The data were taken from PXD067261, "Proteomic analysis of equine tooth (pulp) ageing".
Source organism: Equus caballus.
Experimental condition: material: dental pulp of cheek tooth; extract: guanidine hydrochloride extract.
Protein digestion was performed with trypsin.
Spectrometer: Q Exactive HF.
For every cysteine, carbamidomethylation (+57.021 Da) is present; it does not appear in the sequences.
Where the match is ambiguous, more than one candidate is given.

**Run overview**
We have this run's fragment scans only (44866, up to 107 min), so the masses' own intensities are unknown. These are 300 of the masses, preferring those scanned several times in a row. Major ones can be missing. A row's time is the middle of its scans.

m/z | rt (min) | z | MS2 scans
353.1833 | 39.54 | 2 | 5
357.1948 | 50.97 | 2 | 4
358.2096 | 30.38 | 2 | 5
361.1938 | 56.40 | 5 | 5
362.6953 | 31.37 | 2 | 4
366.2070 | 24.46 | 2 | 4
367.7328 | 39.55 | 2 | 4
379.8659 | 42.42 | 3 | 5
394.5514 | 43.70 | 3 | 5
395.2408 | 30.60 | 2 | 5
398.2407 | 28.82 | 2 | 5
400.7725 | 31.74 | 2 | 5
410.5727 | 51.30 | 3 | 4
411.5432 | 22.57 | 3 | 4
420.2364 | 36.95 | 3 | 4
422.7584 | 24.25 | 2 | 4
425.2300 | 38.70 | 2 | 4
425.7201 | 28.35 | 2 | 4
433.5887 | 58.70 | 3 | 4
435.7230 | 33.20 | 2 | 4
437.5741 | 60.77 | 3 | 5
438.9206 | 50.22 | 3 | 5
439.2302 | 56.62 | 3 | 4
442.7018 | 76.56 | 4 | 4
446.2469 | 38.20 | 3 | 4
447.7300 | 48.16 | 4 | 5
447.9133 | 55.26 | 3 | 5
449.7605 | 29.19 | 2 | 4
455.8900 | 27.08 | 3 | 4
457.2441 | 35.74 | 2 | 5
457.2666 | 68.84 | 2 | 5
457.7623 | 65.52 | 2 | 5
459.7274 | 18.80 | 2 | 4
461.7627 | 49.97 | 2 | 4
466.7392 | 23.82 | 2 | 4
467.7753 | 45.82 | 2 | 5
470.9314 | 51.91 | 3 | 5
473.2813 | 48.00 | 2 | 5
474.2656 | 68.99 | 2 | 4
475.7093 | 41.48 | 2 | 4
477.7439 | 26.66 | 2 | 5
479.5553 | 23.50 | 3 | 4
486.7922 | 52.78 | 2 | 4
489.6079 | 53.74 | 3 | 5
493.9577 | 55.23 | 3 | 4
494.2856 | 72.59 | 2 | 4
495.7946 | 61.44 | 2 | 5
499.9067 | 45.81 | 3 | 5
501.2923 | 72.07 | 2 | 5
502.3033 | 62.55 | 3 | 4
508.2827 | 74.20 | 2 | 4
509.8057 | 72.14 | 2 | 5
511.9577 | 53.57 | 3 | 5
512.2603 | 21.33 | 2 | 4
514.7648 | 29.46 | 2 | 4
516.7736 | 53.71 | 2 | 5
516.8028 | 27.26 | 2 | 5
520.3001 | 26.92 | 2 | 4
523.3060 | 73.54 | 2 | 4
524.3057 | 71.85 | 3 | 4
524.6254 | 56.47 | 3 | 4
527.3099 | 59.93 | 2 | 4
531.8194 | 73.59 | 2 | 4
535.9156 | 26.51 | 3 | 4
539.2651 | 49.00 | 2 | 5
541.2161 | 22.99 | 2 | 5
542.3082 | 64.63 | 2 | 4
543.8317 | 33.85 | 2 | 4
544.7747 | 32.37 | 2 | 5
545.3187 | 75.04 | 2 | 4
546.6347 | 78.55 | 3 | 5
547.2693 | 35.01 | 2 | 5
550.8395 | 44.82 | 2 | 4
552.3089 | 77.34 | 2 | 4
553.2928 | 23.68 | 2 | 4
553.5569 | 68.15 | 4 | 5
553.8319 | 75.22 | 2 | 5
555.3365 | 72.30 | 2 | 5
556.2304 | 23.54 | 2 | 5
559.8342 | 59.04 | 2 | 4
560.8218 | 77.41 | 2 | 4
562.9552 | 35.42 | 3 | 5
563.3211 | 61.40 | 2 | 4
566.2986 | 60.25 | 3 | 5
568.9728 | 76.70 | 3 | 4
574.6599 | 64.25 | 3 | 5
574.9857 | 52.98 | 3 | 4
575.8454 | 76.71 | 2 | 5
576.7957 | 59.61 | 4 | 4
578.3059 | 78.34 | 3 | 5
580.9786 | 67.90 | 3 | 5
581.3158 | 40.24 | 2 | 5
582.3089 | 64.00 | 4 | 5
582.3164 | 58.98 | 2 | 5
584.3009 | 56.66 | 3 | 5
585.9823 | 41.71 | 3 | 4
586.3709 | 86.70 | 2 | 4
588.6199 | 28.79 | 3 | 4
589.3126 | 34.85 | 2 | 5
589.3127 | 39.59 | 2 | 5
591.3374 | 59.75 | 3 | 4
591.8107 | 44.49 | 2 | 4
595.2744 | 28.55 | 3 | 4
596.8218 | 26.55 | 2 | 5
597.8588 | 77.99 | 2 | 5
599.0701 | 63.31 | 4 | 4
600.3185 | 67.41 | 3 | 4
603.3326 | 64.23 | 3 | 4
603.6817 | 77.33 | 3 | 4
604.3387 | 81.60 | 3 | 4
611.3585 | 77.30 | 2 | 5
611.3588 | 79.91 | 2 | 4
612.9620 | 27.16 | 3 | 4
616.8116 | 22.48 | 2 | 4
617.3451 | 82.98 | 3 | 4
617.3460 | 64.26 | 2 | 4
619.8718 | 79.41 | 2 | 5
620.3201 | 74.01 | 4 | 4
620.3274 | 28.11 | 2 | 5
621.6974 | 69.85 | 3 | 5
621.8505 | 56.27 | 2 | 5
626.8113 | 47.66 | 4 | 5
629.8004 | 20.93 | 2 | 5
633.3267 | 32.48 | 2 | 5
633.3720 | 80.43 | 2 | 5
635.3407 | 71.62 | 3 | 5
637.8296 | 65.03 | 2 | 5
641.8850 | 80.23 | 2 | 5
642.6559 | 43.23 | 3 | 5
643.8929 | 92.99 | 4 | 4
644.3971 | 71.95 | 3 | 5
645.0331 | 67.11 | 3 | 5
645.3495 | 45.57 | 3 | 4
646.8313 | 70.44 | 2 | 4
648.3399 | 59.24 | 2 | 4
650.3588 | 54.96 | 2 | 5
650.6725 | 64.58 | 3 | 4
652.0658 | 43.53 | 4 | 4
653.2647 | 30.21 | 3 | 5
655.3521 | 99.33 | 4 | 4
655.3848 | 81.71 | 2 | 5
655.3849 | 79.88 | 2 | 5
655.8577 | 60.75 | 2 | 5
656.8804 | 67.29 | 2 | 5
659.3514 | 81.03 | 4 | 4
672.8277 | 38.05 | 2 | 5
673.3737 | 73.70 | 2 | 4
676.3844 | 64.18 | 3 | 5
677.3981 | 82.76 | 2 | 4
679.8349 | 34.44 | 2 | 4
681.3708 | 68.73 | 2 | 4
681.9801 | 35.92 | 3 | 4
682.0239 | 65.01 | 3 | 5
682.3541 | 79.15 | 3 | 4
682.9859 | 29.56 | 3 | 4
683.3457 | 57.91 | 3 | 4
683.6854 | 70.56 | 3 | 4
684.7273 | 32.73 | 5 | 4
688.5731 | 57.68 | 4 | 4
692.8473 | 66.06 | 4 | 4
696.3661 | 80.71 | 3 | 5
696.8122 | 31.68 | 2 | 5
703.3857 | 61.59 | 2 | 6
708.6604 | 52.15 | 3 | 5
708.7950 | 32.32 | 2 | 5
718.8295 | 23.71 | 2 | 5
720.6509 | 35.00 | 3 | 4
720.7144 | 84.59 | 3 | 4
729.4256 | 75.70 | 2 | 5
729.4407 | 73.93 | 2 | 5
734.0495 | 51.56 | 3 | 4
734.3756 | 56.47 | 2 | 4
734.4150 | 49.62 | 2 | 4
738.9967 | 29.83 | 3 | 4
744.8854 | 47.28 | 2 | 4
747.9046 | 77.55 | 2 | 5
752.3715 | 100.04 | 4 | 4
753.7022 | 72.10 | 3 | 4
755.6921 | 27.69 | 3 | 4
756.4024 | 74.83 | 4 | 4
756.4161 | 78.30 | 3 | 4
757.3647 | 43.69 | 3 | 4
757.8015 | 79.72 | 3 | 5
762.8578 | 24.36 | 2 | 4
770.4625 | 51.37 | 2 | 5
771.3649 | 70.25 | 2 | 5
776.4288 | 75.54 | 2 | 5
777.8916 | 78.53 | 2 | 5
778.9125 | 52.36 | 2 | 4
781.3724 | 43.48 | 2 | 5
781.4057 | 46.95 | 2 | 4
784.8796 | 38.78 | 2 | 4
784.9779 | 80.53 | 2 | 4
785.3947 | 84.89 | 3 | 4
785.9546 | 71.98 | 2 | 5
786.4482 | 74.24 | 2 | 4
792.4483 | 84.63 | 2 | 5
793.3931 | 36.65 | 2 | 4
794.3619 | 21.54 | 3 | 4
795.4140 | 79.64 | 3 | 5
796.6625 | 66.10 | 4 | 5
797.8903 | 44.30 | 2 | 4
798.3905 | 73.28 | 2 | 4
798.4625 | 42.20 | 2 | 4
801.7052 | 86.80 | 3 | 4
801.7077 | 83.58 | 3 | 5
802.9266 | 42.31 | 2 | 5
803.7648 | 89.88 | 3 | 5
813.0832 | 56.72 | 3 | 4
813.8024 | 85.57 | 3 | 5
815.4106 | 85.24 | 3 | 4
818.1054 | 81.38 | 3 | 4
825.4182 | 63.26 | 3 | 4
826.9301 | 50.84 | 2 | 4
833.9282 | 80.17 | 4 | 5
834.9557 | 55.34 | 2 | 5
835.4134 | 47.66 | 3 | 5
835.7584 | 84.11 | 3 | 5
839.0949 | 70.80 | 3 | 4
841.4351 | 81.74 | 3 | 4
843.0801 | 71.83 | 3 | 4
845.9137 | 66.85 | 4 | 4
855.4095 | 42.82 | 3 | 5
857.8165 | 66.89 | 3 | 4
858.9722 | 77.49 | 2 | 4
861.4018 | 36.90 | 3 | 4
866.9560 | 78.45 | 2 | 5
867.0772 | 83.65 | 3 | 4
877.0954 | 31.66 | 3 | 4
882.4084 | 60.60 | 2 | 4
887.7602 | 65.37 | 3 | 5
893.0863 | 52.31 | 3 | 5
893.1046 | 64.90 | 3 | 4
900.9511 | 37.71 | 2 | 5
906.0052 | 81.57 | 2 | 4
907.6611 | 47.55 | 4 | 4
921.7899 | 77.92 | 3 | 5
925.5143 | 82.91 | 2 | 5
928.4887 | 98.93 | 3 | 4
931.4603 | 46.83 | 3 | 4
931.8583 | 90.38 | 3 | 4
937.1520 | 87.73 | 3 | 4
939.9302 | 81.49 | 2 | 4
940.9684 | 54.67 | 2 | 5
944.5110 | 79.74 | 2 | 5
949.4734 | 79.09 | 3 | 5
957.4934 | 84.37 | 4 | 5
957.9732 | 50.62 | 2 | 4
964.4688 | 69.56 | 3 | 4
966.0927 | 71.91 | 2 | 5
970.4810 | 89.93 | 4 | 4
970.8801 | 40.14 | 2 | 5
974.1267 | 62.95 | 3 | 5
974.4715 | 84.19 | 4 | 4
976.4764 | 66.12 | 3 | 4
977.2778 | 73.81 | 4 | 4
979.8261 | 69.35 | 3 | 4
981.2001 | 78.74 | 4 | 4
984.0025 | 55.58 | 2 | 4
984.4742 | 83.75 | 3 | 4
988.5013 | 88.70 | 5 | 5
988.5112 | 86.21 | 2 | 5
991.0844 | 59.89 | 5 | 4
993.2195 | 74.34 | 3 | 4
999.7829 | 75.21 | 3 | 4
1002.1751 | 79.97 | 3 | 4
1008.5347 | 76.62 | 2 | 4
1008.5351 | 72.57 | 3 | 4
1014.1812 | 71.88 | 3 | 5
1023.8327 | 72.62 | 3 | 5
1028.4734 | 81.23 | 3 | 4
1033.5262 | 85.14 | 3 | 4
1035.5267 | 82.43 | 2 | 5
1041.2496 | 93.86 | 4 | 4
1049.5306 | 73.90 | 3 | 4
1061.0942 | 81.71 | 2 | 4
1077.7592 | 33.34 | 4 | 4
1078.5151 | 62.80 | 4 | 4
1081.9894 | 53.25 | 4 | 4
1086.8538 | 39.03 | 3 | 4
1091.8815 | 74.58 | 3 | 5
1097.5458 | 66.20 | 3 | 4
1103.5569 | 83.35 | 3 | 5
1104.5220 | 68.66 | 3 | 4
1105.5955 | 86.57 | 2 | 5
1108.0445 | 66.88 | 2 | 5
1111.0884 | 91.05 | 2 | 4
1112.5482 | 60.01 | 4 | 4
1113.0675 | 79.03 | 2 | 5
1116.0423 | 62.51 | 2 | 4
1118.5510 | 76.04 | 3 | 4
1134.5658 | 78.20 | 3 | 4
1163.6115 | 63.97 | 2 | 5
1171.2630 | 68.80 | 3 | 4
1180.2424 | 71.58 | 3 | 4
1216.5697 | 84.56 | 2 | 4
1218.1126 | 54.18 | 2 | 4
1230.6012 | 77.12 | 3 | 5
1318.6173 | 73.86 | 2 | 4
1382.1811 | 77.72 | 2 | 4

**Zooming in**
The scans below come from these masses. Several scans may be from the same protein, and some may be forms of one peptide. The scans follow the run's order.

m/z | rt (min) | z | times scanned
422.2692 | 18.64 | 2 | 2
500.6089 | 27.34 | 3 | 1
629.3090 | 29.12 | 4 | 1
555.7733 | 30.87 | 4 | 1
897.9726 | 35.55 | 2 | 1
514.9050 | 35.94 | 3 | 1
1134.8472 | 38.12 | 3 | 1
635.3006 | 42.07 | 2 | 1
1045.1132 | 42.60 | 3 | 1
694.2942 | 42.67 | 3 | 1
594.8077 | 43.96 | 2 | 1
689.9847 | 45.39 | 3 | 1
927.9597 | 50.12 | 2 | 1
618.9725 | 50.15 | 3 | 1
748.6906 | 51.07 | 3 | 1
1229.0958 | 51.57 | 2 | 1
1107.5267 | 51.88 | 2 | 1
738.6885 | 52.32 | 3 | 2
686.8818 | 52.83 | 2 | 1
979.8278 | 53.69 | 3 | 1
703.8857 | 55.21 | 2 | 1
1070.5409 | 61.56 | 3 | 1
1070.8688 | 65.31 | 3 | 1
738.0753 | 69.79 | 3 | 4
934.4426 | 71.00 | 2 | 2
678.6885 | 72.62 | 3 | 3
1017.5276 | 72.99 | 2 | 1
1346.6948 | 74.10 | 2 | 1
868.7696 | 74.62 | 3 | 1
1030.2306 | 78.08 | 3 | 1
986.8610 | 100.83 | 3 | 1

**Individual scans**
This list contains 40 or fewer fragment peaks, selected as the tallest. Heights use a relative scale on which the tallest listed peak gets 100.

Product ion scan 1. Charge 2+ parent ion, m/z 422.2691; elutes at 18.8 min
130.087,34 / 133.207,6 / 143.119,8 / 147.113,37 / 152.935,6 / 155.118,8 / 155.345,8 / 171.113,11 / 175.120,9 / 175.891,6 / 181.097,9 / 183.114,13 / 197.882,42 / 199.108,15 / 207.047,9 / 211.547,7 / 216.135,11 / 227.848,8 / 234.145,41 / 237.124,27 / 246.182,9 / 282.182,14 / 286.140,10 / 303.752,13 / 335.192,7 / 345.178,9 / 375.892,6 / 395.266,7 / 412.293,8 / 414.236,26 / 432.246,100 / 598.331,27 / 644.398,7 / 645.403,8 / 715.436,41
Peak assignments:
  147.113 y(1) +K
  234.145 y(2) +S
  335.192 y(3) +T
  432.246 y(4) +P
  644.398 y(6) +VL
  715.436 y(7) +A
  412.293 b(4)
  130.087 y(1)-NH3
  216.135 y(2)-H2O
  414.236 y(4)-H2O
  183.114 b(2)-NH3
  282.182 b(3)-NH3
  395.266 b(4)-NH3
  143.119 int(AV-CO)
  171.113 int(AV)
  181.097 int(PT-H2O)
  199.108 int(PT)
  286.140 int(PTS)
Peptide call: KAVLPTSK
Estimated probability: 99%
Source protein: Phosphoglucomutase 2 (PGM2, A0A3Q2GWI8)

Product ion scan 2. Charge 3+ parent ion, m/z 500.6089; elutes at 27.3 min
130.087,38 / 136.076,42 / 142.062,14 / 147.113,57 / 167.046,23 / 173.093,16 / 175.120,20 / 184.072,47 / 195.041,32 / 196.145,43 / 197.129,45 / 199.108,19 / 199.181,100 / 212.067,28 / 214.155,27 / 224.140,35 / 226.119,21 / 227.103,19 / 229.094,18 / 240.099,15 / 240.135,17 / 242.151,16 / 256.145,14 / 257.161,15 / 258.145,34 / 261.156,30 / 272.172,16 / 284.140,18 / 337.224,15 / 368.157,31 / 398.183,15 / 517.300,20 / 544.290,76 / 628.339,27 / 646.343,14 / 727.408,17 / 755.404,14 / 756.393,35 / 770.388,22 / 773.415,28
Peak assignments:
  147.113 y(1) +K
  517.300 y(4) +ELQ
  646.343 y(5) +E
  242.151 b(2) +QL
  130.087 y(1)-NH3
  257.161 y(2)-H2O
  258.145 y(2)-NH3
  628.339 y(5)-H2O
  224.140 b(2)-H2O
  337.224 b(3)-H2O
  214.155 a(2)
Peptide call: QLIAEGNKEELQK
Estimated probability: 90%
Source protein: Phosphoglucomutase 2 (PGM2, A0A3Q2GWI8)

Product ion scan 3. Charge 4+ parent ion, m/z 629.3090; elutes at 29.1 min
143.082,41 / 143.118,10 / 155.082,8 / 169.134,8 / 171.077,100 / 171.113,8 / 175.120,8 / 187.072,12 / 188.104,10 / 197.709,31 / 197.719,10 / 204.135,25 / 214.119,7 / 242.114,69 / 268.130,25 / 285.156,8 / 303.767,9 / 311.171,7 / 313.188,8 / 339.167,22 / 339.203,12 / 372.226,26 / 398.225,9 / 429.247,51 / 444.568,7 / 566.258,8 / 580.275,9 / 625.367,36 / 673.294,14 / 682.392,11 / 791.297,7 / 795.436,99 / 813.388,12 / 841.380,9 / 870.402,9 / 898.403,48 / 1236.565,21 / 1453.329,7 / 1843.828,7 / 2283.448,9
Peak assignments: no ion series assigned
Peptide call: unknown

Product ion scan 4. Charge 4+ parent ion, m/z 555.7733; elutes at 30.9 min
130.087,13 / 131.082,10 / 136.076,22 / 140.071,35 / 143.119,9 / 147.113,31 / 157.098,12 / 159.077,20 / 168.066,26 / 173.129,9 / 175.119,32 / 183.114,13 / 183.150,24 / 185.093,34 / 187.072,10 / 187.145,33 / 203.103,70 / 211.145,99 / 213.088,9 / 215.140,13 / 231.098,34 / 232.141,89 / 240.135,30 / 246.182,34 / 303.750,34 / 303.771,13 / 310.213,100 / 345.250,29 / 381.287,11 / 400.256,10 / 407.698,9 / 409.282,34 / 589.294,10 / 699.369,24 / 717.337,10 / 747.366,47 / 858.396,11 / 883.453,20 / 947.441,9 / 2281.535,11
Peak assignments:
  175.119 y(1) +R
  232.141 y(2) +G
  589.294 y(5) +EID
  747.366 y(7) +GT
  231.098 b(2) +TE
  858.396 y(8)-NH3
  213.088 b(2)-H2O
  203.103 a(2)
Peptide call: TEADAEKTLEEKQGTEIDGR
Estimated probability: 90%
Source protein: Nucleolin (NCL, F6X3K0)

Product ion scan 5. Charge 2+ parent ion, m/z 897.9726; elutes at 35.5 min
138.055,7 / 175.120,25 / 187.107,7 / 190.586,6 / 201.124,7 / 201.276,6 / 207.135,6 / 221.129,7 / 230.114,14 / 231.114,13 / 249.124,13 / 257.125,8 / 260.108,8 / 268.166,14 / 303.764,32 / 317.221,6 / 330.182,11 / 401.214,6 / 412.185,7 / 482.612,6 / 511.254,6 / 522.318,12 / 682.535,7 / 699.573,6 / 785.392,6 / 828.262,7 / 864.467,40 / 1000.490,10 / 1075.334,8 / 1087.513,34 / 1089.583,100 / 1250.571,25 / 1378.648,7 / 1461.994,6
Peak assignments:
  175.120 y(1) +R
  522.318 y(4) +PLH
  864.467 y(8)
  1089.583 y(10) +PQ
  249.124 b(2) +FT
  231.114 b(2)-H2O
  330.182 b(3)-H2O
  785.392 b(7)-NH3
  221.129 a(2)
  201.124 int(TV)
  230.114 int(TQ)
  257.125 int(QQ)
Peptide call: FTVTQQPQPGSTPLHR selected as M+1
Estimated probability: 90%
Source protein: Basement membrane-specific heparan sulfate proteoglycan core protein (HSPG2, F7DMY7)

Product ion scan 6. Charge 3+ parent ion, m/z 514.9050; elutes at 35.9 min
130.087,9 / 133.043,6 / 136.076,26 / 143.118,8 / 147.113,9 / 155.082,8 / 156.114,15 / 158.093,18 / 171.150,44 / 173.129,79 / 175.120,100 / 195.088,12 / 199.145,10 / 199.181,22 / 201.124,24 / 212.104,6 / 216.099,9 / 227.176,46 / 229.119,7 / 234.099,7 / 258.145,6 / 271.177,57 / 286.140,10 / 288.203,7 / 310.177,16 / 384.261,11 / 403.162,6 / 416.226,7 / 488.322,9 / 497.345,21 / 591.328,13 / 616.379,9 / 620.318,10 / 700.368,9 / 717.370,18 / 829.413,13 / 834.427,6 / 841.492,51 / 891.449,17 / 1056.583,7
Peak assignments:
  175.120 y(1) +R
  416.226 y(4) +SGP
  620.318 y(6) +GF
  717.370 y(7) +P
  158.093 y(1)-NH3
  133.043 imm. C(cam)
Peptide call: GTHCLCPPGFSGPR
Estimated probability: 90%
Source protein: Basement membrane-specific heparan sulfate proteoglycan core protein (HSPG2, F7DMY7)

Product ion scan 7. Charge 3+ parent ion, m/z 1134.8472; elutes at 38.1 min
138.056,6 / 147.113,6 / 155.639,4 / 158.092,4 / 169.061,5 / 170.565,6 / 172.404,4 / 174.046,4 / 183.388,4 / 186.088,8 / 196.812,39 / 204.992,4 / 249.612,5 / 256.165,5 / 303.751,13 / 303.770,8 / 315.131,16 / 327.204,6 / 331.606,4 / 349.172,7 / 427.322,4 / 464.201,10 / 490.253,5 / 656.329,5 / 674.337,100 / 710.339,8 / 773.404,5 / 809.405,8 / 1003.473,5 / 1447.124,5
Peak assignments:
  147.113 y(1) +K
  349.172 y(3) +SD
  464.201 y(4) +D
  674.337 y(6) +PL
  773.404 y(7) +V
  1003.473 y(20)^2+
  186.088 b(2) +NA
  315.131 b(3) +E
  656.329 y(6)-H2O
  169.061 b(2)-NH3
  158.092 a(2)
Peptide call: NAEQNGPVDGQGDNPGPHAAEQGTDTAVPLDSDK selected as M+1
Estimated probability: 45%
Lower-ranked matches: NAEQN(deam)GPVDGQGDNPGPHAAEQGTDTAVPLDSDK (prob. 10%)
Either deamidation, or the instrument picked a heavier isotope.
Source protein: Heat shock 70 kDa protein 4 (HSPA4, F6YZJ4), if the peptide is right

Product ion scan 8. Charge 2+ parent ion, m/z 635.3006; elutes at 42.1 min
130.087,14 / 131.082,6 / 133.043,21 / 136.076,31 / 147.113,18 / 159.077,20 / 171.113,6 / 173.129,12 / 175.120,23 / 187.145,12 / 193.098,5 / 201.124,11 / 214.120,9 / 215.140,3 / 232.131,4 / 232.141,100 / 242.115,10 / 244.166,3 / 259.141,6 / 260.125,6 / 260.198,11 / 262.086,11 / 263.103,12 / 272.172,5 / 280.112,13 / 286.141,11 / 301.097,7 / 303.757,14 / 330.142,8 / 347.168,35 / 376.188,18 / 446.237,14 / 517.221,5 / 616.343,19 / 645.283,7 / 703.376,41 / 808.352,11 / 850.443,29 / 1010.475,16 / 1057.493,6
Peak assignments:
  175.120 y(1) +R
  232.141 y(2) +G
  347.168 y(3) +N(deam)
  446.237 y(4) +V
  616.343 y(6) +GL
  703.376 y(7) +S
  850.443 y(8) +F
  1010.475 y(9) +C
  159.077 b(2) +TG
  260.125 b(3) +T
  330.142 y(3)-NH3
  242.115 b(3)-H2O
  131.082 a(2)
  232.131 a(3)
  171.113 int(GL)
  262.086 int(TC)
  133.043 imm. C(cam)
Peptide call: TGTCFSGLVN(deam)GR
Estimated probability: 99%
Source protein: Fibrillin-2 (FBN2, F6ZXJ2)

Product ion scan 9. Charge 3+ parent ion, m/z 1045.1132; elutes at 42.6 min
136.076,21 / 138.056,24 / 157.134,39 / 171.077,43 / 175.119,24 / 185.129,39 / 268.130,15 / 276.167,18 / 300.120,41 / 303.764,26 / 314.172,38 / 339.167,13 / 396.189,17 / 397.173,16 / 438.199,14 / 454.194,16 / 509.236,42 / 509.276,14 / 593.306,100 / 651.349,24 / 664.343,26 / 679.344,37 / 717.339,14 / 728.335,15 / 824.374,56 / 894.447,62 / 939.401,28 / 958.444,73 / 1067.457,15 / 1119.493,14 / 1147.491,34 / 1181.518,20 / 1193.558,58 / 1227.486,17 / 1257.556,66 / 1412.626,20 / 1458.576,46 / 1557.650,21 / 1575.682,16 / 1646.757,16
Peak assignments:
  175.119 y(1) +R
  276.167 y(2) +T
  593.306 y(5) +PGY
  664.343 y(6) +A
  824.374 y(7) +C
  939.401 y(8) +D
  1067.457 y(9) +Q
  1227.486 y(10) +C
  1458.576 y(13) +GSS
  1557.650 y(14) +V
  185.129 b(2) +AL
  314.172 b(3) +E
  1147.491 b(9)
  1412.626 b(12) +PPA
  1575.682 b(13) +Y
  157.134 a(2)
  1119.493 a(9)
  136.076 imm. Y
Peptide call: ALEVEECRCPPAYVGSSCQDCAPGYTR selected as M+1
Estimated probability: 99%
Source protein: Basement membrane-specific heparan sulfate proteoglycan core protein (HSPG2, F7DMY7)

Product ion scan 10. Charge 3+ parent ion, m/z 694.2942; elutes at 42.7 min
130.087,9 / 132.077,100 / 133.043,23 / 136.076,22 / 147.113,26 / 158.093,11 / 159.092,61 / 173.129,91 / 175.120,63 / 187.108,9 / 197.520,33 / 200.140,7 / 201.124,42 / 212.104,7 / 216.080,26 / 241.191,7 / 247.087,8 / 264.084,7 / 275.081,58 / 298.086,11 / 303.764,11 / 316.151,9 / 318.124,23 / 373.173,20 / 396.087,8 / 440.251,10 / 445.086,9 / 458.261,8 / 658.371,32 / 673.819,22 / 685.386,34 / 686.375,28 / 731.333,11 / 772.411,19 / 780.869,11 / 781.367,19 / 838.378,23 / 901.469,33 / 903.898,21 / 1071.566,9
Peak assignments:
  175.120 y(1) +R
  658.371 y(5)
  772.411 y(6) +N
  673.819 y(10)^2+
  731.333 y(11)^2+ +D
  780.869 y(12)^2+ +V
  838.378 y(13)^2+ +D
  903.898 y(14)^2+ +M
  275.081 b(2) +NC
  158.093 y(1)-NH3
  318.124 y(2)-NH3
  247.087 a(2)
  133.043 imm. C(cam)
  781.367 y(12)^2+ M+1
Peptide call: NCMDVDECERNPLLCR
Estimated probability: 99%
Source protein: Fibrillin-2 (FBN2, F6ZXJ2)

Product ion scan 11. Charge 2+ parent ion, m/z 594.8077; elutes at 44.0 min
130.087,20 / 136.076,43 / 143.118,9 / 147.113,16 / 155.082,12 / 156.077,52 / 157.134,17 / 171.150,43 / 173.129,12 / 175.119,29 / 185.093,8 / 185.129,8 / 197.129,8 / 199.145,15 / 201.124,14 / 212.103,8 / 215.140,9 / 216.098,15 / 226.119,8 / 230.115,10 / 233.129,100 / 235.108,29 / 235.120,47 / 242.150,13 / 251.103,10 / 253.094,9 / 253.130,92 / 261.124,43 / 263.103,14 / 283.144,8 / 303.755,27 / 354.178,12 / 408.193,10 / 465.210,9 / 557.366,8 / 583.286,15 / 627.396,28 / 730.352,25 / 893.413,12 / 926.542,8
Peak assignments:
  156.077 y(1) +H
  253.130 y(2) +P
  354.178 y(3) +T
  583.286 y(5) +TQ
  730.352 y(6) +F
  893.413 y(7) +Y
  199.145 b(2) +VV
  235.120 y(2)-H2O
  465.210 y(4)-NH3
  283.144 y(5)-H2O^2+
  171.150 a(2)
  408.193 int(PYF)
  136.076 imm. Y
Peptide call: VVPYFTQTPH
Estimated probability: 99%
Source protein: Basement membrane-specific heparan sulfate proteoglycan core protein (HSPG2, F7DMY7)

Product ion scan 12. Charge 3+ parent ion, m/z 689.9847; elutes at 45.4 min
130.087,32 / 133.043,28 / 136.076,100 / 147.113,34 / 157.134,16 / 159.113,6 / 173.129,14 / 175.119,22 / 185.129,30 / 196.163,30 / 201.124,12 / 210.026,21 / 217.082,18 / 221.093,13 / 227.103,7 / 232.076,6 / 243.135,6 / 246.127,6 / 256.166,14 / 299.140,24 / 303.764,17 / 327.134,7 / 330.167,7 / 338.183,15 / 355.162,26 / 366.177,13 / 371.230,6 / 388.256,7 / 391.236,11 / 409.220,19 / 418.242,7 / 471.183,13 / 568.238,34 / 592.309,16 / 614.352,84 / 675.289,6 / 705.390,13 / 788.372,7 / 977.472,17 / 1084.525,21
Peak assignments:
  147.113 y(1) +K
  388.256 y(3) +QL
  614.352 y(5) +PE
  1084.525 y(10)
  327.134 b(2) +YY
  130.087 y(1)-NH3
  371.230 y(3)-NH3
  299.140 a(2)
  217.082 int(SE)
  227.103 int(PE)
  232.076 int(CA)
  243.135 int(EL)
  330.167 int(SEL)
  355.162 int(PEQ)
  366.177 int(PPGN)
  471.183 int(PGNSD)
  568.238 int(PPGNSD)
  133.043 imm. C(cam)
  136.076 imm. Y
Peptide call: YYSELCAPPGNSDPEQLK
Estimated probability: 90%
Source protein: Phosphoglucomutase 2 (PGM2, A0A3Q2GWI8)

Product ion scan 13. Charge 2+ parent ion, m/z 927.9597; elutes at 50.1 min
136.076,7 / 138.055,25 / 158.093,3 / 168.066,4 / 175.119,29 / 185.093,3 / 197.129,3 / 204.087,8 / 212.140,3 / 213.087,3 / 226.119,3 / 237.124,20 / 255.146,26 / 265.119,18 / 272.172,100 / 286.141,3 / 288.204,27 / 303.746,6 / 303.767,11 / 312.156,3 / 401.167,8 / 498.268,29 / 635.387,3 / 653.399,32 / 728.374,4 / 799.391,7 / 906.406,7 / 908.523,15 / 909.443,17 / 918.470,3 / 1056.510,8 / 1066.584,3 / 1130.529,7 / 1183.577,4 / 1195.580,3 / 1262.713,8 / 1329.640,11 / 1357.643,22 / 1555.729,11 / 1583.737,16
Peak assignments:
  175.119 y(1) +R
  272.172 y(2) +P
  498.268 y(4) +PE
  909.443 y(8)
  1056.510 y(9) +F
  185.093 b(2) +(ac)-AA
  286.141 b(3) +T
  401.167 b(4) +D
  799.391 b(7) +LER
  1357.643 b(12)
  1583.737 b(14) +PE
  158.093 y(1)-NH3
  255.146 y(2)-NH3
  1195.580 y(10)-NH3
  1329.640 a(12)
Peptide call: (ac)-AATDLERFPNAEPEPR
Estimated probability: 99%
Source protein: Septin 8 (SEPTIN8, A0A3Q2HEY8)

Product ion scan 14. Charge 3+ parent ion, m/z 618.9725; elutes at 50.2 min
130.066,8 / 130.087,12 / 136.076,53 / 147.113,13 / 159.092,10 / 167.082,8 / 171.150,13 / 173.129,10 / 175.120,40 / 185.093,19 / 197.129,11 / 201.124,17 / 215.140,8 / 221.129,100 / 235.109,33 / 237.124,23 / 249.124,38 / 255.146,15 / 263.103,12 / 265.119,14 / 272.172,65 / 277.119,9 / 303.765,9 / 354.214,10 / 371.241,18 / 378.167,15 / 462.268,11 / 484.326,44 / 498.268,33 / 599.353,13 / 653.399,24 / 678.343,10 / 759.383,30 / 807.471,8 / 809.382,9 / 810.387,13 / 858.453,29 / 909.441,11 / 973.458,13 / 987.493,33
The same neutral mass as scan 13, in a different charge state and at about the same time. Recurring here: scan 13's b(2), y(1), y(2), y(4) and y(8).
Peak assignments:
  175.120 y(1) +R
  272.172 y(2) +P
  498.268 y(4) +PE
  909.441 y(8)
  185.093 b(2) +(ac)-AA
  255.146 y(2)-NH3
  167.082 b(2)-H2O
Peptide call: (ac)-AATDLERFPNAEPEPR
Estimated probability: 90%
Source protein: Septin 8 (SEPTIN8, A0A3Q2HEY8)
Probable co-eluting peptide: TFEVCDLPVR [z=2] - b(2) 249.124, y(3) 371.241, b(3) 378.167, y(4) 484.326, y(5) 599.353, y(6) 759.383, y(7) 858.453, y(8) 987.493

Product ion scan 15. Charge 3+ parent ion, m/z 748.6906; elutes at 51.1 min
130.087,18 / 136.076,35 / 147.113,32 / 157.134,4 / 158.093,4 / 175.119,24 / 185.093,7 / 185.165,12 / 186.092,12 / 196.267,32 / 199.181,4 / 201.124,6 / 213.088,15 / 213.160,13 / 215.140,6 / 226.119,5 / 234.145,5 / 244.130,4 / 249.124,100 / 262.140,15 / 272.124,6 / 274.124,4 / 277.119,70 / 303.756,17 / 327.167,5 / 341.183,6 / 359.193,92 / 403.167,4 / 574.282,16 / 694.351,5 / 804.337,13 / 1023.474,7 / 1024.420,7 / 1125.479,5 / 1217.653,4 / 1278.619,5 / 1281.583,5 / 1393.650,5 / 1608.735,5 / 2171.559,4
Peak assignments:
  147.113 y(1) +K
  262.140 y(2) +D
  359.193 y(3) +P
  244.130 y(4)^2+ +Q
  574.282 y(5) +S
  804.337 y(7) +DD
  1024.420 y(9) +GY
  1125.479 y(10) +T
  277.119 b(2) +FE
  130.087 y(1)-NH3
  341.183 y(3)-H2O
  249.124 a(2)
  185.093 int(PD-CO)
  201.124 int(IS)
  213.088 int(PD)
  215.140 int(LT)
  226.119 int(QP)
  136.076 imm. Y
Peptide call: FEISGVRDLTTGYDDSQPDK selected as M+1
Estimated probability: 90%
Source protein: Phosphoglucomutase 2 (PGM2, A0A3Q2GWI8)

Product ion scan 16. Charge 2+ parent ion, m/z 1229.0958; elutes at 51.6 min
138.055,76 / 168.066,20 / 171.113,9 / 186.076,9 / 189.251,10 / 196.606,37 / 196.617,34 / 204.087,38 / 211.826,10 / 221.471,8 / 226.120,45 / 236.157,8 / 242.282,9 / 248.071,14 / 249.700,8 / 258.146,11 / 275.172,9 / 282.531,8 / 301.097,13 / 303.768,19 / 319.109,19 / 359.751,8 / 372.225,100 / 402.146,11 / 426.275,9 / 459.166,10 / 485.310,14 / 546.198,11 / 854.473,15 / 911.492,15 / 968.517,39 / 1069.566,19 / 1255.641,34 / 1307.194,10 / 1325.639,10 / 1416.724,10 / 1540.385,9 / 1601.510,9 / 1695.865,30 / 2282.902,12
Peak assignments:
  275.172 y(2) +QK
  372.225 y(3) +P
  485.310 y(4) +L
  854.473 y(8)
  911.492 y(9) +G
  968.517 y(10) +G
  1069.566 y(11) +T
  1255.641 y(12) +W
  1695.865 y(16)
  248.071 b(2) +CS
  319.109 b(3) +A
  258.146 y(2)-NH3
  301.097 b(3)-H2O
  402.146 b(4)-H2O
  459.166 b(5)-H2O
  546.198 b(6)-H2O
  226.120 int(PQ)
Peptide call: CSATGSPTPTLEWTGGPSGQLPQK
Estimated probability: 90%
Source protein: Basement membrane-specific heparan sulfate proteoglycan core protein (HSPG2, F7DMY7)

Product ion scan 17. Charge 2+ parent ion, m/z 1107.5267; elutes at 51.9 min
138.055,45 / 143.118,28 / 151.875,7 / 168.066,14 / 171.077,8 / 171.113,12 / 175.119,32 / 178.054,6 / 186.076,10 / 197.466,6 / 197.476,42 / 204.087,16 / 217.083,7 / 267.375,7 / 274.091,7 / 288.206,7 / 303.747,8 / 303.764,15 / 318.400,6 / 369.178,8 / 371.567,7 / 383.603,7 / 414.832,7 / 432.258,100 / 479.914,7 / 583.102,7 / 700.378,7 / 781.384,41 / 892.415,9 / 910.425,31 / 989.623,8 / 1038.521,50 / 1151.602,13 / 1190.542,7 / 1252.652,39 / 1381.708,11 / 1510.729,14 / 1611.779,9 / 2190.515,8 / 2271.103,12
Peak assignments:
  175.119 y(1) +R
  288.206 y(2) +I
  432.258 y(4) +GS
  781.384 y(7) +SFD
  910.425 y(8) +E
  1038.521 y(9) +K
  1151.602 y(10) +L
  1252.652 y(11) +T
  1381.708 y(12) +E
  1510.729 y(13) +E
  1611.779 y(14) +T
  171.113 b(2) +GL
  892.415 y(8)-H2O
  369.178 b(4)-H2O
  143.118 a(2)
  217.083 int(SE)
Peptide call: GLSEDTTEETLKESFDGSIR
Estimated probability: 99%
Source protein: Nucleolin (NCL, F6X3K0)

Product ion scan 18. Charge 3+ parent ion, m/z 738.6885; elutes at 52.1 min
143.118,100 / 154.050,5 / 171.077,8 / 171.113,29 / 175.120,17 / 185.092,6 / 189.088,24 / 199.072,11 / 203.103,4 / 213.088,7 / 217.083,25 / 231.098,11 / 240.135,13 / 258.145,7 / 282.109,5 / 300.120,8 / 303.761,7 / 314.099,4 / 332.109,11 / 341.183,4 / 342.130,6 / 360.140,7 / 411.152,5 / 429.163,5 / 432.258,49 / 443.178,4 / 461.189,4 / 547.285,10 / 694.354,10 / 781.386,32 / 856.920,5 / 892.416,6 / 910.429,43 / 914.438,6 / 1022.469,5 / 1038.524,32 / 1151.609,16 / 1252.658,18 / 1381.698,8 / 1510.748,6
The same neutral mass as scan 17, in a different charge state and at about the same time. Recurring here: that scan's y(4), y(7), y(8), y(9), y(10), y(11), y(12) and y(13).
Peak assignments:
  175.120 y(1) +R
  432.258 y(4) +GSI
  547.285 y(5) +D
  694.354 y(6) +F
  781.386 y(7) +S
  910.429 y(8) +E
  1038.524 y(9) +K
  1151.609 y(10) +L
  1252.658 y(11) +T
  1381.698 y(12) +E
  1510.748 y(13) +E
  856.920 y(15)^2+ +TT
  914.438 y(16)^2+ +D
  1022.469 y(18)^2+ +SE
  171.113 b(2) +GL
  258.145 b(3) +S
  892.416 y(8)-H2O
  240.135 b(3)-H2O
  143.118 a(2)
  185.092 int(TT-H2O)
  189.088 int(SE-CO)
  199.072 int(SE-H2O)
  203.103 int(TT)
  213.088 int(TE-H2O)
  217.083 int(SE)
  231.098 int(TE)
  314.099 int(SED-H2O)
  332.109 int(SED)
  342.130 int(TEE-H2O)
  360.140 int(TEE)
  461.189 int(TTEE)
Peptide call: GLSEDTTEETLKESFDGSIR
Estimated probability: 99%
Source protein: Nucleolin (NCL, F6X3K0)

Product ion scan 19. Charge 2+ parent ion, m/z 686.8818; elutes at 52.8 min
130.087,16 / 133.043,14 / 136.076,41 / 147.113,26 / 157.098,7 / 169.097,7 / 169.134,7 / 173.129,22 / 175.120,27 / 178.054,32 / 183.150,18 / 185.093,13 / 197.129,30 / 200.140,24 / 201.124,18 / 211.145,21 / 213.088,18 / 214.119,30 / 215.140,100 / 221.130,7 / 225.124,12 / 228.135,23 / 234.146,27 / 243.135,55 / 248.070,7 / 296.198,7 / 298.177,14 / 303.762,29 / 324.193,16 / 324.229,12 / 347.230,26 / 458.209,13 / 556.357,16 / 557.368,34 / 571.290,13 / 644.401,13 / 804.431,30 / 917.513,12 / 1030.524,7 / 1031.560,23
Peak assignments:
  147.113 y(1) +K
  234.146 y(2) +S
  347.230 y(3) +I
  557.368 y(5) +PI
  644.401 y(6) +S
  804.431 y(7) +C
  917.513 y(8) +I
  1031.560 y(9) +N
  243.135 b(2) +EL
  130.087 y(1)-NH3
  225.124 b(2)-H2O
  324.193 b(3)-H2O
  215.140 a(2)
  157.098 int(SP-CO)
  173.129 int(IS-CO)
  183.150 int(PI-CO)
  185.093 int(SP)
  200.140 int(NI-CO)
  201.124 int(IS)
  211.145 int(PI)
  214.119 int(VN)
  228.135 int(NI)
  248.070 int(CS)
  298.177 int(SPI)
  324.229 int(PII)
  458.209 int(ICSP)
  133.043 imm. C(cam)
Peptide call: ELVNICSPIISK
Estimated probability: 99%
Source protein: Heat shock 70 kDa protein 4 (HSPA4, F6YZJ4)

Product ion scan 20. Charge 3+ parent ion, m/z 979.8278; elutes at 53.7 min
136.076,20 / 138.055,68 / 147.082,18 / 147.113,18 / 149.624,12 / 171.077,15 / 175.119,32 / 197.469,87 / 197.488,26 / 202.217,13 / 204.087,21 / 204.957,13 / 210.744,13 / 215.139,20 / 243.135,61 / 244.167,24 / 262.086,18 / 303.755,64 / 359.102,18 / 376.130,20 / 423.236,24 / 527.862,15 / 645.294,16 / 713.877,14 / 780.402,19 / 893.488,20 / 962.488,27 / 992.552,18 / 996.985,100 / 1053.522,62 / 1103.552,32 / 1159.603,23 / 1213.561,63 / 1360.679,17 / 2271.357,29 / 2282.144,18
Peak assignments:
  175.119 y(1) +R
  1213.561 y(11)
  996.985 y(18)^2+
  1053.522 y(19)^2+ +L
  1159.603 y(21)^2+ +LV
  243.135 b(2) +LE
  215.139 a(2)
  376.130 int(NNM(ox))
  136.076 imm. Y
Peptide call: LENNM(ox)LVLPSVRPQDAGTYVCTATNR selected as M+2
Estimated probability: 55%
Source protein: Basement membrane-specific heparan sulfate proteoglycan core protein (HSPG2, F7DMY7), if the peptide is right

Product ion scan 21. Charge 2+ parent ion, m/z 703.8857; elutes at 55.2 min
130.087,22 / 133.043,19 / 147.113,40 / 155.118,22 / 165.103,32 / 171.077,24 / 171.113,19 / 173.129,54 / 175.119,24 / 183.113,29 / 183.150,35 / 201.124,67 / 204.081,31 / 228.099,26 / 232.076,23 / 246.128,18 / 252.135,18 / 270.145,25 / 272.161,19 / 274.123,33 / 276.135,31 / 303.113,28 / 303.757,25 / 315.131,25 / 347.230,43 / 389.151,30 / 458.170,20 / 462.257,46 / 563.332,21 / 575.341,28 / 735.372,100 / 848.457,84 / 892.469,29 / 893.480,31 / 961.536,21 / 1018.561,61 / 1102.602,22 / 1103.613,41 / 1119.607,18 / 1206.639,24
Peak assignments:
  147.113 y(1) +K
  347.230 y(3) +SL
  462.257 y(4) +D
  575.341 y(5) +I
  735.372 y(6) +C
  848.457 y(7) +I
  961.536 y(8) +L
  1018.561 y(9) +G
  1119.607 y(10) +T
  1206.639 y(11) +S
  201.124 b(2) +LS
  130.087 y(1)-NH3
  183.113 b(2)-H2O
  270.145 b(3)-H2O
  173.129 a(2)
  171.113 int(GL)
  246.128 int(IC-CO)
  272.161 int(TGL)
  274.123 int(IC)
  389.151 int(CID)
  133.043 imm. C(cam)
Peptide call: LSSTGLICIDSLK
Estimated probability: 99%
Source protein: Fibrillin-2 (FBN2, F6ZXJ2)

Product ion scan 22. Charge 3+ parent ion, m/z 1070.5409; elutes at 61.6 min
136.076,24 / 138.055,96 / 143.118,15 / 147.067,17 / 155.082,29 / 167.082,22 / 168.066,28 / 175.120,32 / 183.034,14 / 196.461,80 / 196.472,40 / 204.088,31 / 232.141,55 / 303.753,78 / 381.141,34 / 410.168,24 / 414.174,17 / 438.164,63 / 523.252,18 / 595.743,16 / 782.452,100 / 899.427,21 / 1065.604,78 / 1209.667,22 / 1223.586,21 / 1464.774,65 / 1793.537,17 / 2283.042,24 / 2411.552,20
Peak assignments:
  175.120 y(1) +R
  782.452 y(8)
  1065.604 y(11) +PSV
  1209.667 y(13) +GS
  1464.774 y(16) +PSA
  414.174 b(4)
  1223.586 b(12)-H2O
Peptide call: ANNNIDAQEASIMVSVSPSAGSPSVPGGSVPIR selected as M+1
Estimated probability: 60%
Source protein: Basement membrane-specific heparan sulfate proteoglycan core protein (HSPG2, F7DMY7), if the peptide is right

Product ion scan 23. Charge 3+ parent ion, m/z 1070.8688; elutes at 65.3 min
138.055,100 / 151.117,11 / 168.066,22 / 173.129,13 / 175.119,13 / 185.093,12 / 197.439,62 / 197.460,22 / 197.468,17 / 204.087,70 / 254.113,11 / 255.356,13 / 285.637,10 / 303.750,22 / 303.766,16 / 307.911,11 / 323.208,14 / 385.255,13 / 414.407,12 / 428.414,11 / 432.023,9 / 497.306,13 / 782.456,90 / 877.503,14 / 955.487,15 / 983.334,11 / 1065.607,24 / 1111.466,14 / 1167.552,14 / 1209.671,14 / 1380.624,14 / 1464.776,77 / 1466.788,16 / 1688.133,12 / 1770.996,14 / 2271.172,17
Peak assignments:
  175.119 y(1) +R
  385.255 y(3) +PI
  782.456 y(8)
  1065.607 y(11) +PSV
  1209.671 y(13) +GS
  1464.776 y(16) +PSA
  1111.466 b(11)-H2O
Peptide call: AN(deam)NNIDAQEASIMVSVSPSAGSPSVPGGSVPIR selected as M+1
Estimated probability: 20%
Lower-ranked matches: ANN(deam)NIDAQEASIMVSVSPSAGSPSVPGGSVPIR selected as M+1 (prob. 15%); ANNN(deam)IDAQEASIMVSVSPSAGSPSVPGGSVPIR selected as M+1 (prob. 15%)
Source protein: Basement membrane-specific heparan sulfate proteoglycan core protein (HSPG2, F7DMY7), if the peptide is right

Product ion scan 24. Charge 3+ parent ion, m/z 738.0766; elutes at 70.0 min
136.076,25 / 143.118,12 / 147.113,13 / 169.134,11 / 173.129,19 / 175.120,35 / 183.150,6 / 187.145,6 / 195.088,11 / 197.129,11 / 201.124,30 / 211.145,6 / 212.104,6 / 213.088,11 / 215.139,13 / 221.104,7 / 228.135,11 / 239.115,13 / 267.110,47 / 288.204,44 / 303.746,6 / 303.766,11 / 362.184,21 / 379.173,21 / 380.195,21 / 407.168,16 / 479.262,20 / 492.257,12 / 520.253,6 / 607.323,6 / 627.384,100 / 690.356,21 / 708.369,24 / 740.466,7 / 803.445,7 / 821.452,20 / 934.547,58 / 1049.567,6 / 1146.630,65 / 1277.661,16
Peak assignments: no ion series assigned
Peptide call: unidentified

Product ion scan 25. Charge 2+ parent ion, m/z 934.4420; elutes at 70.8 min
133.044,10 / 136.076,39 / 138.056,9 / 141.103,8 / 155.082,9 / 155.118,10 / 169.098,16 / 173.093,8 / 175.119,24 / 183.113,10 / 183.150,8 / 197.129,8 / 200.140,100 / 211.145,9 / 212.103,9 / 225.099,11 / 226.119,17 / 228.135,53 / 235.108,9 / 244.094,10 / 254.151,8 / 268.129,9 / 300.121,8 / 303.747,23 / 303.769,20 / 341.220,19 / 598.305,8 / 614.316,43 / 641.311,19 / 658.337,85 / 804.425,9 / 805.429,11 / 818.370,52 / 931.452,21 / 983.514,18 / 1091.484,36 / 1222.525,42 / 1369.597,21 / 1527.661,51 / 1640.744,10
Peak assignments:
  175.119 y(1) +R
  658.337 y(6)
  818.370 y(7) +C
  931.452 y(8) +I
  1091.484 y(9) +C
  1222.525 y(10) +M
  1369.597 y(11) +F
  1527.661 y(13) +GT
  1640.744 y(14) +I
  228.135 b(2) +NL
  341.220 b(3) +I
  641.311 y(6)-NH3
  200.140 a(2)
  155.082 int(PG)
  133.044 imm. C(cam)
Peptide call: NLIGTFMCICPPGMTR
Estimated probability: 99%
Source protein: Fibrillin-2 (FBN2, F6ZXJ2)

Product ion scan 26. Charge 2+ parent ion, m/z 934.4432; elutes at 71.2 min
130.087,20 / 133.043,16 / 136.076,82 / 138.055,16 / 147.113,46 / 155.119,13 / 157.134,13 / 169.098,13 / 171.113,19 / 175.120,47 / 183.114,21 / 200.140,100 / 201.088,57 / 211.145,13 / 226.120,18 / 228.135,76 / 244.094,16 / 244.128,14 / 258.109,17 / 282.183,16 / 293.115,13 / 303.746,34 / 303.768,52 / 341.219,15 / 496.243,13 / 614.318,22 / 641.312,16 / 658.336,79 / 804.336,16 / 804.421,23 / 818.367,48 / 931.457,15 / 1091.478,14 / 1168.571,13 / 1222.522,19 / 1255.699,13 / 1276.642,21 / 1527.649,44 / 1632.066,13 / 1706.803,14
The same precursor as scan 25 and at about the same time. Recurring here: scan 25's b(3), y(1), y(6), y(7), y(8), y(9), y(10) and y(13).
Peak assignments:
  175.120 y(1) +R
  658.336 y(6)
  818.367 y(7) +C
  931.457 y(8) +I
  1091.478 y(9) +C
  1222.522 y(10) +M
  1527.649 y(13) +GTF
  228.135 b(2) +NL
  341.219 b(3) +I
  641.312 y(6)-NH3
  200.140 a(2)
  171.113 int(IG)
  133.043 imm. C(cam)
Peptide call: NLIGTFMCICPPGMTR
Estimated probability: 99%
Source protein: Fibrillin-2 (FBN2, F6ZXJ2)

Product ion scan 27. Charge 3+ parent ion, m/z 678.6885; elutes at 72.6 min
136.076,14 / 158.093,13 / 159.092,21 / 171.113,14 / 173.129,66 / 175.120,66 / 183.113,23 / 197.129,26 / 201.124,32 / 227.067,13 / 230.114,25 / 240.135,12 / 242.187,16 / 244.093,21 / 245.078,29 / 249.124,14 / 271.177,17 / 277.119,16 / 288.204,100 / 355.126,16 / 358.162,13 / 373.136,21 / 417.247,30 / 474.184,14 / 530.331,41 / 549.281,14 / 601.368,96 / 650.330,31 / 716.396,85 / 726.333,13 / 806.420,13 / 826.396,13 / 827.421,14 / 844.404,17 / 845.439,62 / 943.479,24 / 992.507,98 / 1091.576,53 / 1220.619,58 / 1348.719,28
Peak assignments:
  175.120 y(1) +R
  288.204 y(2) +I
  417.247 y(3) +E
  530.331 y(4) +L
  601.368 y(5) +A
  716.396 y(6) +D
  845.439 y(7) +E
  992.507 y(8) +F
  1091.576 y(9) +V
  1220.619 y(10) +E
  1348.719 y(11) +K
  201.124 b(2) +VT
  943.479 b(8)
  158.093 y(1)-NH3
  271.177 y(2)-NH3
  827.421 y(7)-H2O
  183.113 b(2)-H2O
  173.129 a(2)
  227.067 int(DE-H2O)
  230.114 int(TQ)
  242.187 int(LK)
  244.093 int(QD)
  245.078 int(DE)
  249.124 int(FE-CO)
  277.119 int(FE)
  355.126 int(QDE-H2O)
  358.162 int(DEL)
  373.136 int(QDE)
  474.184 int(TQDE)
Peptide call: VTQDELKEVFEDALEIR
Estimated probability: 99%
Source protein: Nucleolin (NCL, F6X3K0)

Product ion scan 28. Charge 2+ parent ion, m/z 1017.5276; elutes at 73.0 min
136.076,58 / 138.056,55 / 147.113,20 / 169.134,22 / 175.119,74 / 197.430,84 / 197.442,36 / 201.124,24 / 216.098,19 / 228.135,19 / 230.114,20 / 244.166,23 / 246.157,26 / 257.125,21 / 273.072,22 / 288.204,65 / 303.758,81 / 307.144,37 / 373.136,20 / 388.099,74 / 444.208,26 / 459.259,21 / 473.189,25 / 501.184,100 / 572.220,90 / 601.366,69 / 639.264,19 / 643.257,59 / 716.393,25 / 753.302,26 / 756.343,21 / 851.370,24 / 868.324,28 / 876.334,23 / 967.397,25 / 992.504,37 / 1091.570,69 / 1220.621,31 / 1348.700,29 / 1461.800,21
The same neutral mass as scan 27, at another charge and at about the same time. The peaks in common include that scan's y(1), y(2), y(5), y(6), y(8), y(9), y(10) and y(11).
Peak assignments:
  175.119 y(1) +R
  288.204 y(2) +I
  601.366 y(5) +ALE
  716.393 y(6) +D
  992.504 y(8) +FE
  1091.570 y(9) +V
  1220.621 y(10) +E
  1348.700 y(11) +K
  1461.800 y(12) +L
  201.124 b(2) +VT
  444.208 b(4) +QD
  373.136 int(QDE)
Peptide call: VTQDELKEVFEDALEIR
Estimated probability: 99%
Source protein: Nucleolin (NCL, F6X3K0)

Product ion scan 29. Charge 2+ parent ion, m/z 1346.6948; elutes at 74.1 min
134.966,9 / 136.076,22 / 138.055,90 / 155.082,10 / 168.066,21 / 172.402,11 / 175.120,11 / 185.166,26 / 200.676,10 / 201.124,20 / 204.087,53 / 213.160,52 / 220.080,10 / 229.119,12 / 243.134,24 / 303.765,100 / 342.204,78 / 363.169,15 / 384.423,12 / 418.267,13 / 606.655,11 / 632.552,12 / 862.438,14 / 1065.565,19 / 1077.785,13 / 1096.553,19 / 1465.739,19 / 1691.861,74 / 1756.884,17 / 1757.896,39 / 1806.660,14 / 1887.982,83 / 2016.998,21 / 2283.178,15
Peak assignments:
  175.120 y(1) +R
  862.438 y(8)
  1096.553 y(10) +SF
  1465.739 y(14)
  1691.861 y(16) +PE
  2016.998 y(19) +EPV
  1887.982 b(19)
  363.169 int(TGGF)
Peptide call: LTGGFTVEPVPEGAQLSFGNFAQLGR
Estimated probability: 90%
Source protein: Basement membrane-specific heparan sulfate proteoglycan core protein (HSPG2, F7DMY7)

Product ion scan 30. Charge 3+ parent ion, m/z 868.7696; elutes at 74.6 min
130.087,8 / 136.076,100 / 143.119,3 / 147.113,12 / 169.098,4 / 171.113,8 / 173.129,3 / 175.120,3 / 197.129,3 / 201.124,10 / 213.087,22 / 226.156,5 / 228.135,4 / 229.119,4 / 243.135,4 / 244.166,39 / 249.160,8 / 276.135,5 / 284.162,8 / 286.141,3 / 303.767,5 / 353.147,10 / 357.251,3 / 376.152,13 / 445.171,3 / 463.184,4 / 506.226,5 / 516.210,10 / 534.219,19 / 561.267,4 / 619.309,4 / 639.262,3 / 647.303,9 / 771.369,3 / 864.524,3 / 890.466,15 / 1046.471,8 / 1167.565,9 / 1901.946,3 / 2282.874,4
Peak assignments:
  147.113 y(1) +K
  244.166 y(2) +P
  357.251 y(3) +I
  890.466 y(8)
  1167.565 y(11) +GGY
  276.135 b(2) +FQ
  561.267 b(5) +GLD
  1046.471 b(9)
  130.087 y(1)-NH3
  226.156 y(2)-H2O
  249.160 y(5)-H2O^2+
  771.369 b(7)-NH3
  143.119 int(GL-CO)
  171.113 int(GL)
  201.124 int(LD-CO)
  213.087 int(PD)
  228.135 int(LN)
  229.119 int(LD)
  243.135 int(EL)
  286.141 int(GLD)
  376.152 int(YPD)
  463.184 int(PDYS)
  534.219 int(PDYSA)
  647.303 int(PDYSAI)
  136.076 imm. Y
Peptide call: FQGLDLNEELYLGGYPDYSAIPK selected as M+2
Estimated probability: 90%
Source protein: Basement membrane-specific heparan sulfate proteoglycan core protein (HSPG2, F7DMY7)

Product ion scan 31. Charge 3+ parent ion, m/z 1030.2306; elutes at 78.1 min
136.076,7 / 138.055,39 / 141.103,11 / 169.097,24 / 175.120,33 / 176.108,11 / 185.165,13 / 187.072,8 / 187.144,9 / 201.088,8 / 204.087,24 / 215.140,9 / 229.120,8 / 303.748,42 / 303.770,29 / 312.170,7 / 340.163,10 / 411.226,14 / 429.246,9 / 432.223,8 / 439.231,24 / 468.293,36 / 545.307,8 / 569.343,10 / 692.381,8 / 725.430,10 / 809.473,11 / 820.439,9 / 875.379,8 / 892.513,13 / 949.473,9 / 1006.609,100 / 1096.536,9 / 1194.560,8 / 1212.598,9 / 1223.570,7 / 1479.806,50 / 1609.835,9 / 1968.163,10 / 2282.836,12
Peak assignments:
  175.120 y(1) +R
  468.293 y(4) +PPV
  569.343 y(5) +T
  725.430 y(7) +GV
  1006.609 y(10) +PAL
  1479.806 y(15)
  340.163 b(5)-H2O
  439.231 b(6)-H2O
  141.103 int(PA-CO)
  169.097 int(PA)
  187.144 int(TI-CO)
  201.088 int(EA)
  215.140 int(TI)
  411.226 int(PLEA)
Peptide call: VGGGSVPLEASVLVTIEPASSMPALGVTPPVR selected as M+1
Estimated probability: 60%
Source protein: Basement membrane-specific heparan sulfate proteoglycan core protein (HSPG2, F7DMY7), if the peptide is right

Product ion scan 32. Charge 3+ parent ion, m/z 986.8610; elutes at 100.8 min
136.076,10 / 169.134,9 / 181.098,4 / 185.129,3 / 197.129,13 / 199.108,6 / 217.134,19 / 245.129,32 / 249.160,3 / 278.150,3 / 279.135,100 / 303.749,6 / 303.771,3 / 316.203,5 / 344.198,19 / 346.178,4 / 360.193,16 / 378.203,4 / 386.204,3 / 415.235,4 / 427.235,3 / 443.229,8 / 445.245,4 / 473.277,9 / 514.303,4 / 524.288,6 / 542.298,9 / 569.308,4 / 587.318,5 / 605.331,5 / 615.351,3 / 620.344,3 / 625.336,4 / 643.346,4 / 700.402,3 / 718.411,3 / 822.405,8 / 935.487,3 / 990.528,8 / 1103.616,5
Peak assignments:
  279.135 y(2) +PY
  378.203 y(3) +V
  185.129 b(2) +LA
  605.331 b(6)
  718.411 b(7) +I
  990.528 b(10) +SQG
  1103.616 b(11) +I
  360.193 y(3)-H2O
  587.318 b(6)-H2O
  700.402 b(7)-H2O
  344.198 int(PFV)
  346.178 int(TPF)
  386.204 int(ISQG)
  443.229 int(PTPF)
  445.245 int(TPFV)
  473.277 int(IPVY)
  542.298 int(PTPFV)
  620.344 int(PVYLF)
  136.076 imm. Y
Peptide call: LAATTFISQGIPVYLFSDITPTPFVPY
Estimated probability: 90%
Source protein: Phosphoglucomutase 2 (PGM2, A0A3Q2GWI8)

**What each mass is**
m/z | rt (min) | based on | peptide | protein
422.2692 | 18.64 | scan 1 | KAVLPTSK | PGM2
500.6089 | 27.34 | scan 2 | QLIAEGNKEELQK | PGM2
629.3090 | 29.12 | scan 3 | not assigned | -
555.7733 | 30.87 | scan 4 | TEADAEKTLEEKQGTEIDGR | NCL
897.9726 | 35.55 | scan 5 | FTVTQQPQPGSTPLHR selected as M+1 | HSPG2
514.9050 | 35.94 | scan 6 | GTHCLCPPGFSGPR | HSPG2
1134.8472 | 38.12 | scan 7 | NAEQNGPVDGQGDNPGPHAAEQGTDTAVPLDSDK selected as M+1 (only a guess) | HSPA4, if the peptide is right
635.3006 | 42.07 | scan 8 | TGTCFSGLVN(deam)GR | FBN2
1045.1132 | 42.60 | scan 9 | ALEVEECRCPPAYVGSSCQDCAPGYTR selected as M+1 | HSPG2
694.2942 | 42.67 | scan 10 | NCMDVDECERNPLLCR | FBN2
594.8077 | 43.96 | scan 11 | VVPYFTQTPH | HSPG2
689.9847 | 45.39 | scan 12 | YYSELCAPPGNSDPEQLK | PGM2
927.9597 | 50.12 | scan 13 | (ac)-AATDLERFPNAEPEPR | SEPTIN8
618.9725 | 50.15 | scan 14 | (ac)-AATDLERFPNAEPEPR | SEPTIN8
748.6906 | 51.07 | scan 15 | FEISGVRDLTTGYDDSQPDK selected as M+1 | PGM2
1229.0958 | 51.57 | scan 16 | CSATGSPTPTLEWTGGPSGQLPQK | HSPG2
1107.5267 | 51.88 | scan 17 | GLSEDTTEETLKESFDGSIR | NCL
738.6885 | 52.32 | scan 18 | GLSEDTTEETLKESFDGSIR | NCL
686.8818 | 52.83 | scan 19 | ELVNICSPIISK | HSPA4
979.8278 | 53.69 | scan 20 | LENNM(ox)LVLPSVRPQDAGTYVCTATNR selected as M+2 (uncertain) | HSPG2, if the peptide is right
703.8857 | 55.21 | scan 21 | LSSTGLICIDSLK | FBN2
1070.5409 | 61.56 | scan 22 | ANNNIDAQEASIMVSVSPSAGSPSVPGGSVPIR selected as M+1 (uncertain) | HSPG2, if the peptide is right
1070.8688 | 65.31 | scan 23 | AN(deam)NNIDAQEASIMVSVSPSAGSPSVPGGSVPIR selected as M+1 (only a guess) | HSPG2, if the peptide is right
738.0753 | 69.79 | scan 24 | not assigned | -
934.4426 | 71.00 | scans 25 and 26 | NLIGTFMCICPPGMTR | FBN2
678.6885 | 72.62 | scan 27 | VTQDELKEVFEDALEIR | NCL
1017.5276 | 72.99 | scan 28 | VTQDELKEVFEDALEIR | NCL
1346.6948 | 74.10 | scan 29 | LTGGFTVEPVPEGAQLSFGNFAQLGR | HSPG2
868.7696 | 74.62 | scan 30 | FQGLDLNEELYLGGYPDYSAIPK selected as M+2 | HSPG2
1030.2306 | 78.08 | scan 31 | VGGGSVPLEASVLVTIEPASSMPALGVTPPVR selected as M+1 (uncertain) | HSPG2, if the peptide is right
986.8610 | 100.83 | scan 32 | LAATTFISQGIPVYLFSDITPTPFVPY | PGM2

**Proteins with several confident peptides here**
- Scans 1, 2, 12, 15 and 32: 5 peptides of Phosphoglucomutase 2 (PGM2, A0A3Q2GWI8). These scans cover residues 44-56, 130-156, 520-547 and 575-592 of its 619 residues.
- Scans 4, 17, 18, 27 and 28: 3 peptides of Nucleolin (NCL, F6X3K0). These scans cover residues 426-442, 460-479 and 600-619 of its 732 residues.
- Scans 5, 6, 9, 11, 16, 29 and 30: 7 peptides of Basement membrane-specific heparan sulfate proteoglycan core protein (HSPG2, F7DMY7). These scans cover residues 1033-1048, 1389-1414, 1546-1572, 1909-1932, 3696-3705, 3821-3843 and 4195-4208 of its 4425 residues. Scans 20, 22, 23 and 31 may belong here too.
- Scans 8, 10, 21, 25 and 26: 4 peptides of Fibrillin-2 (FBN2, F6ZXJ2). These scans cover residues 363-374, 883-895, 1155-1170 and 2314-2329 of its 2912 residues.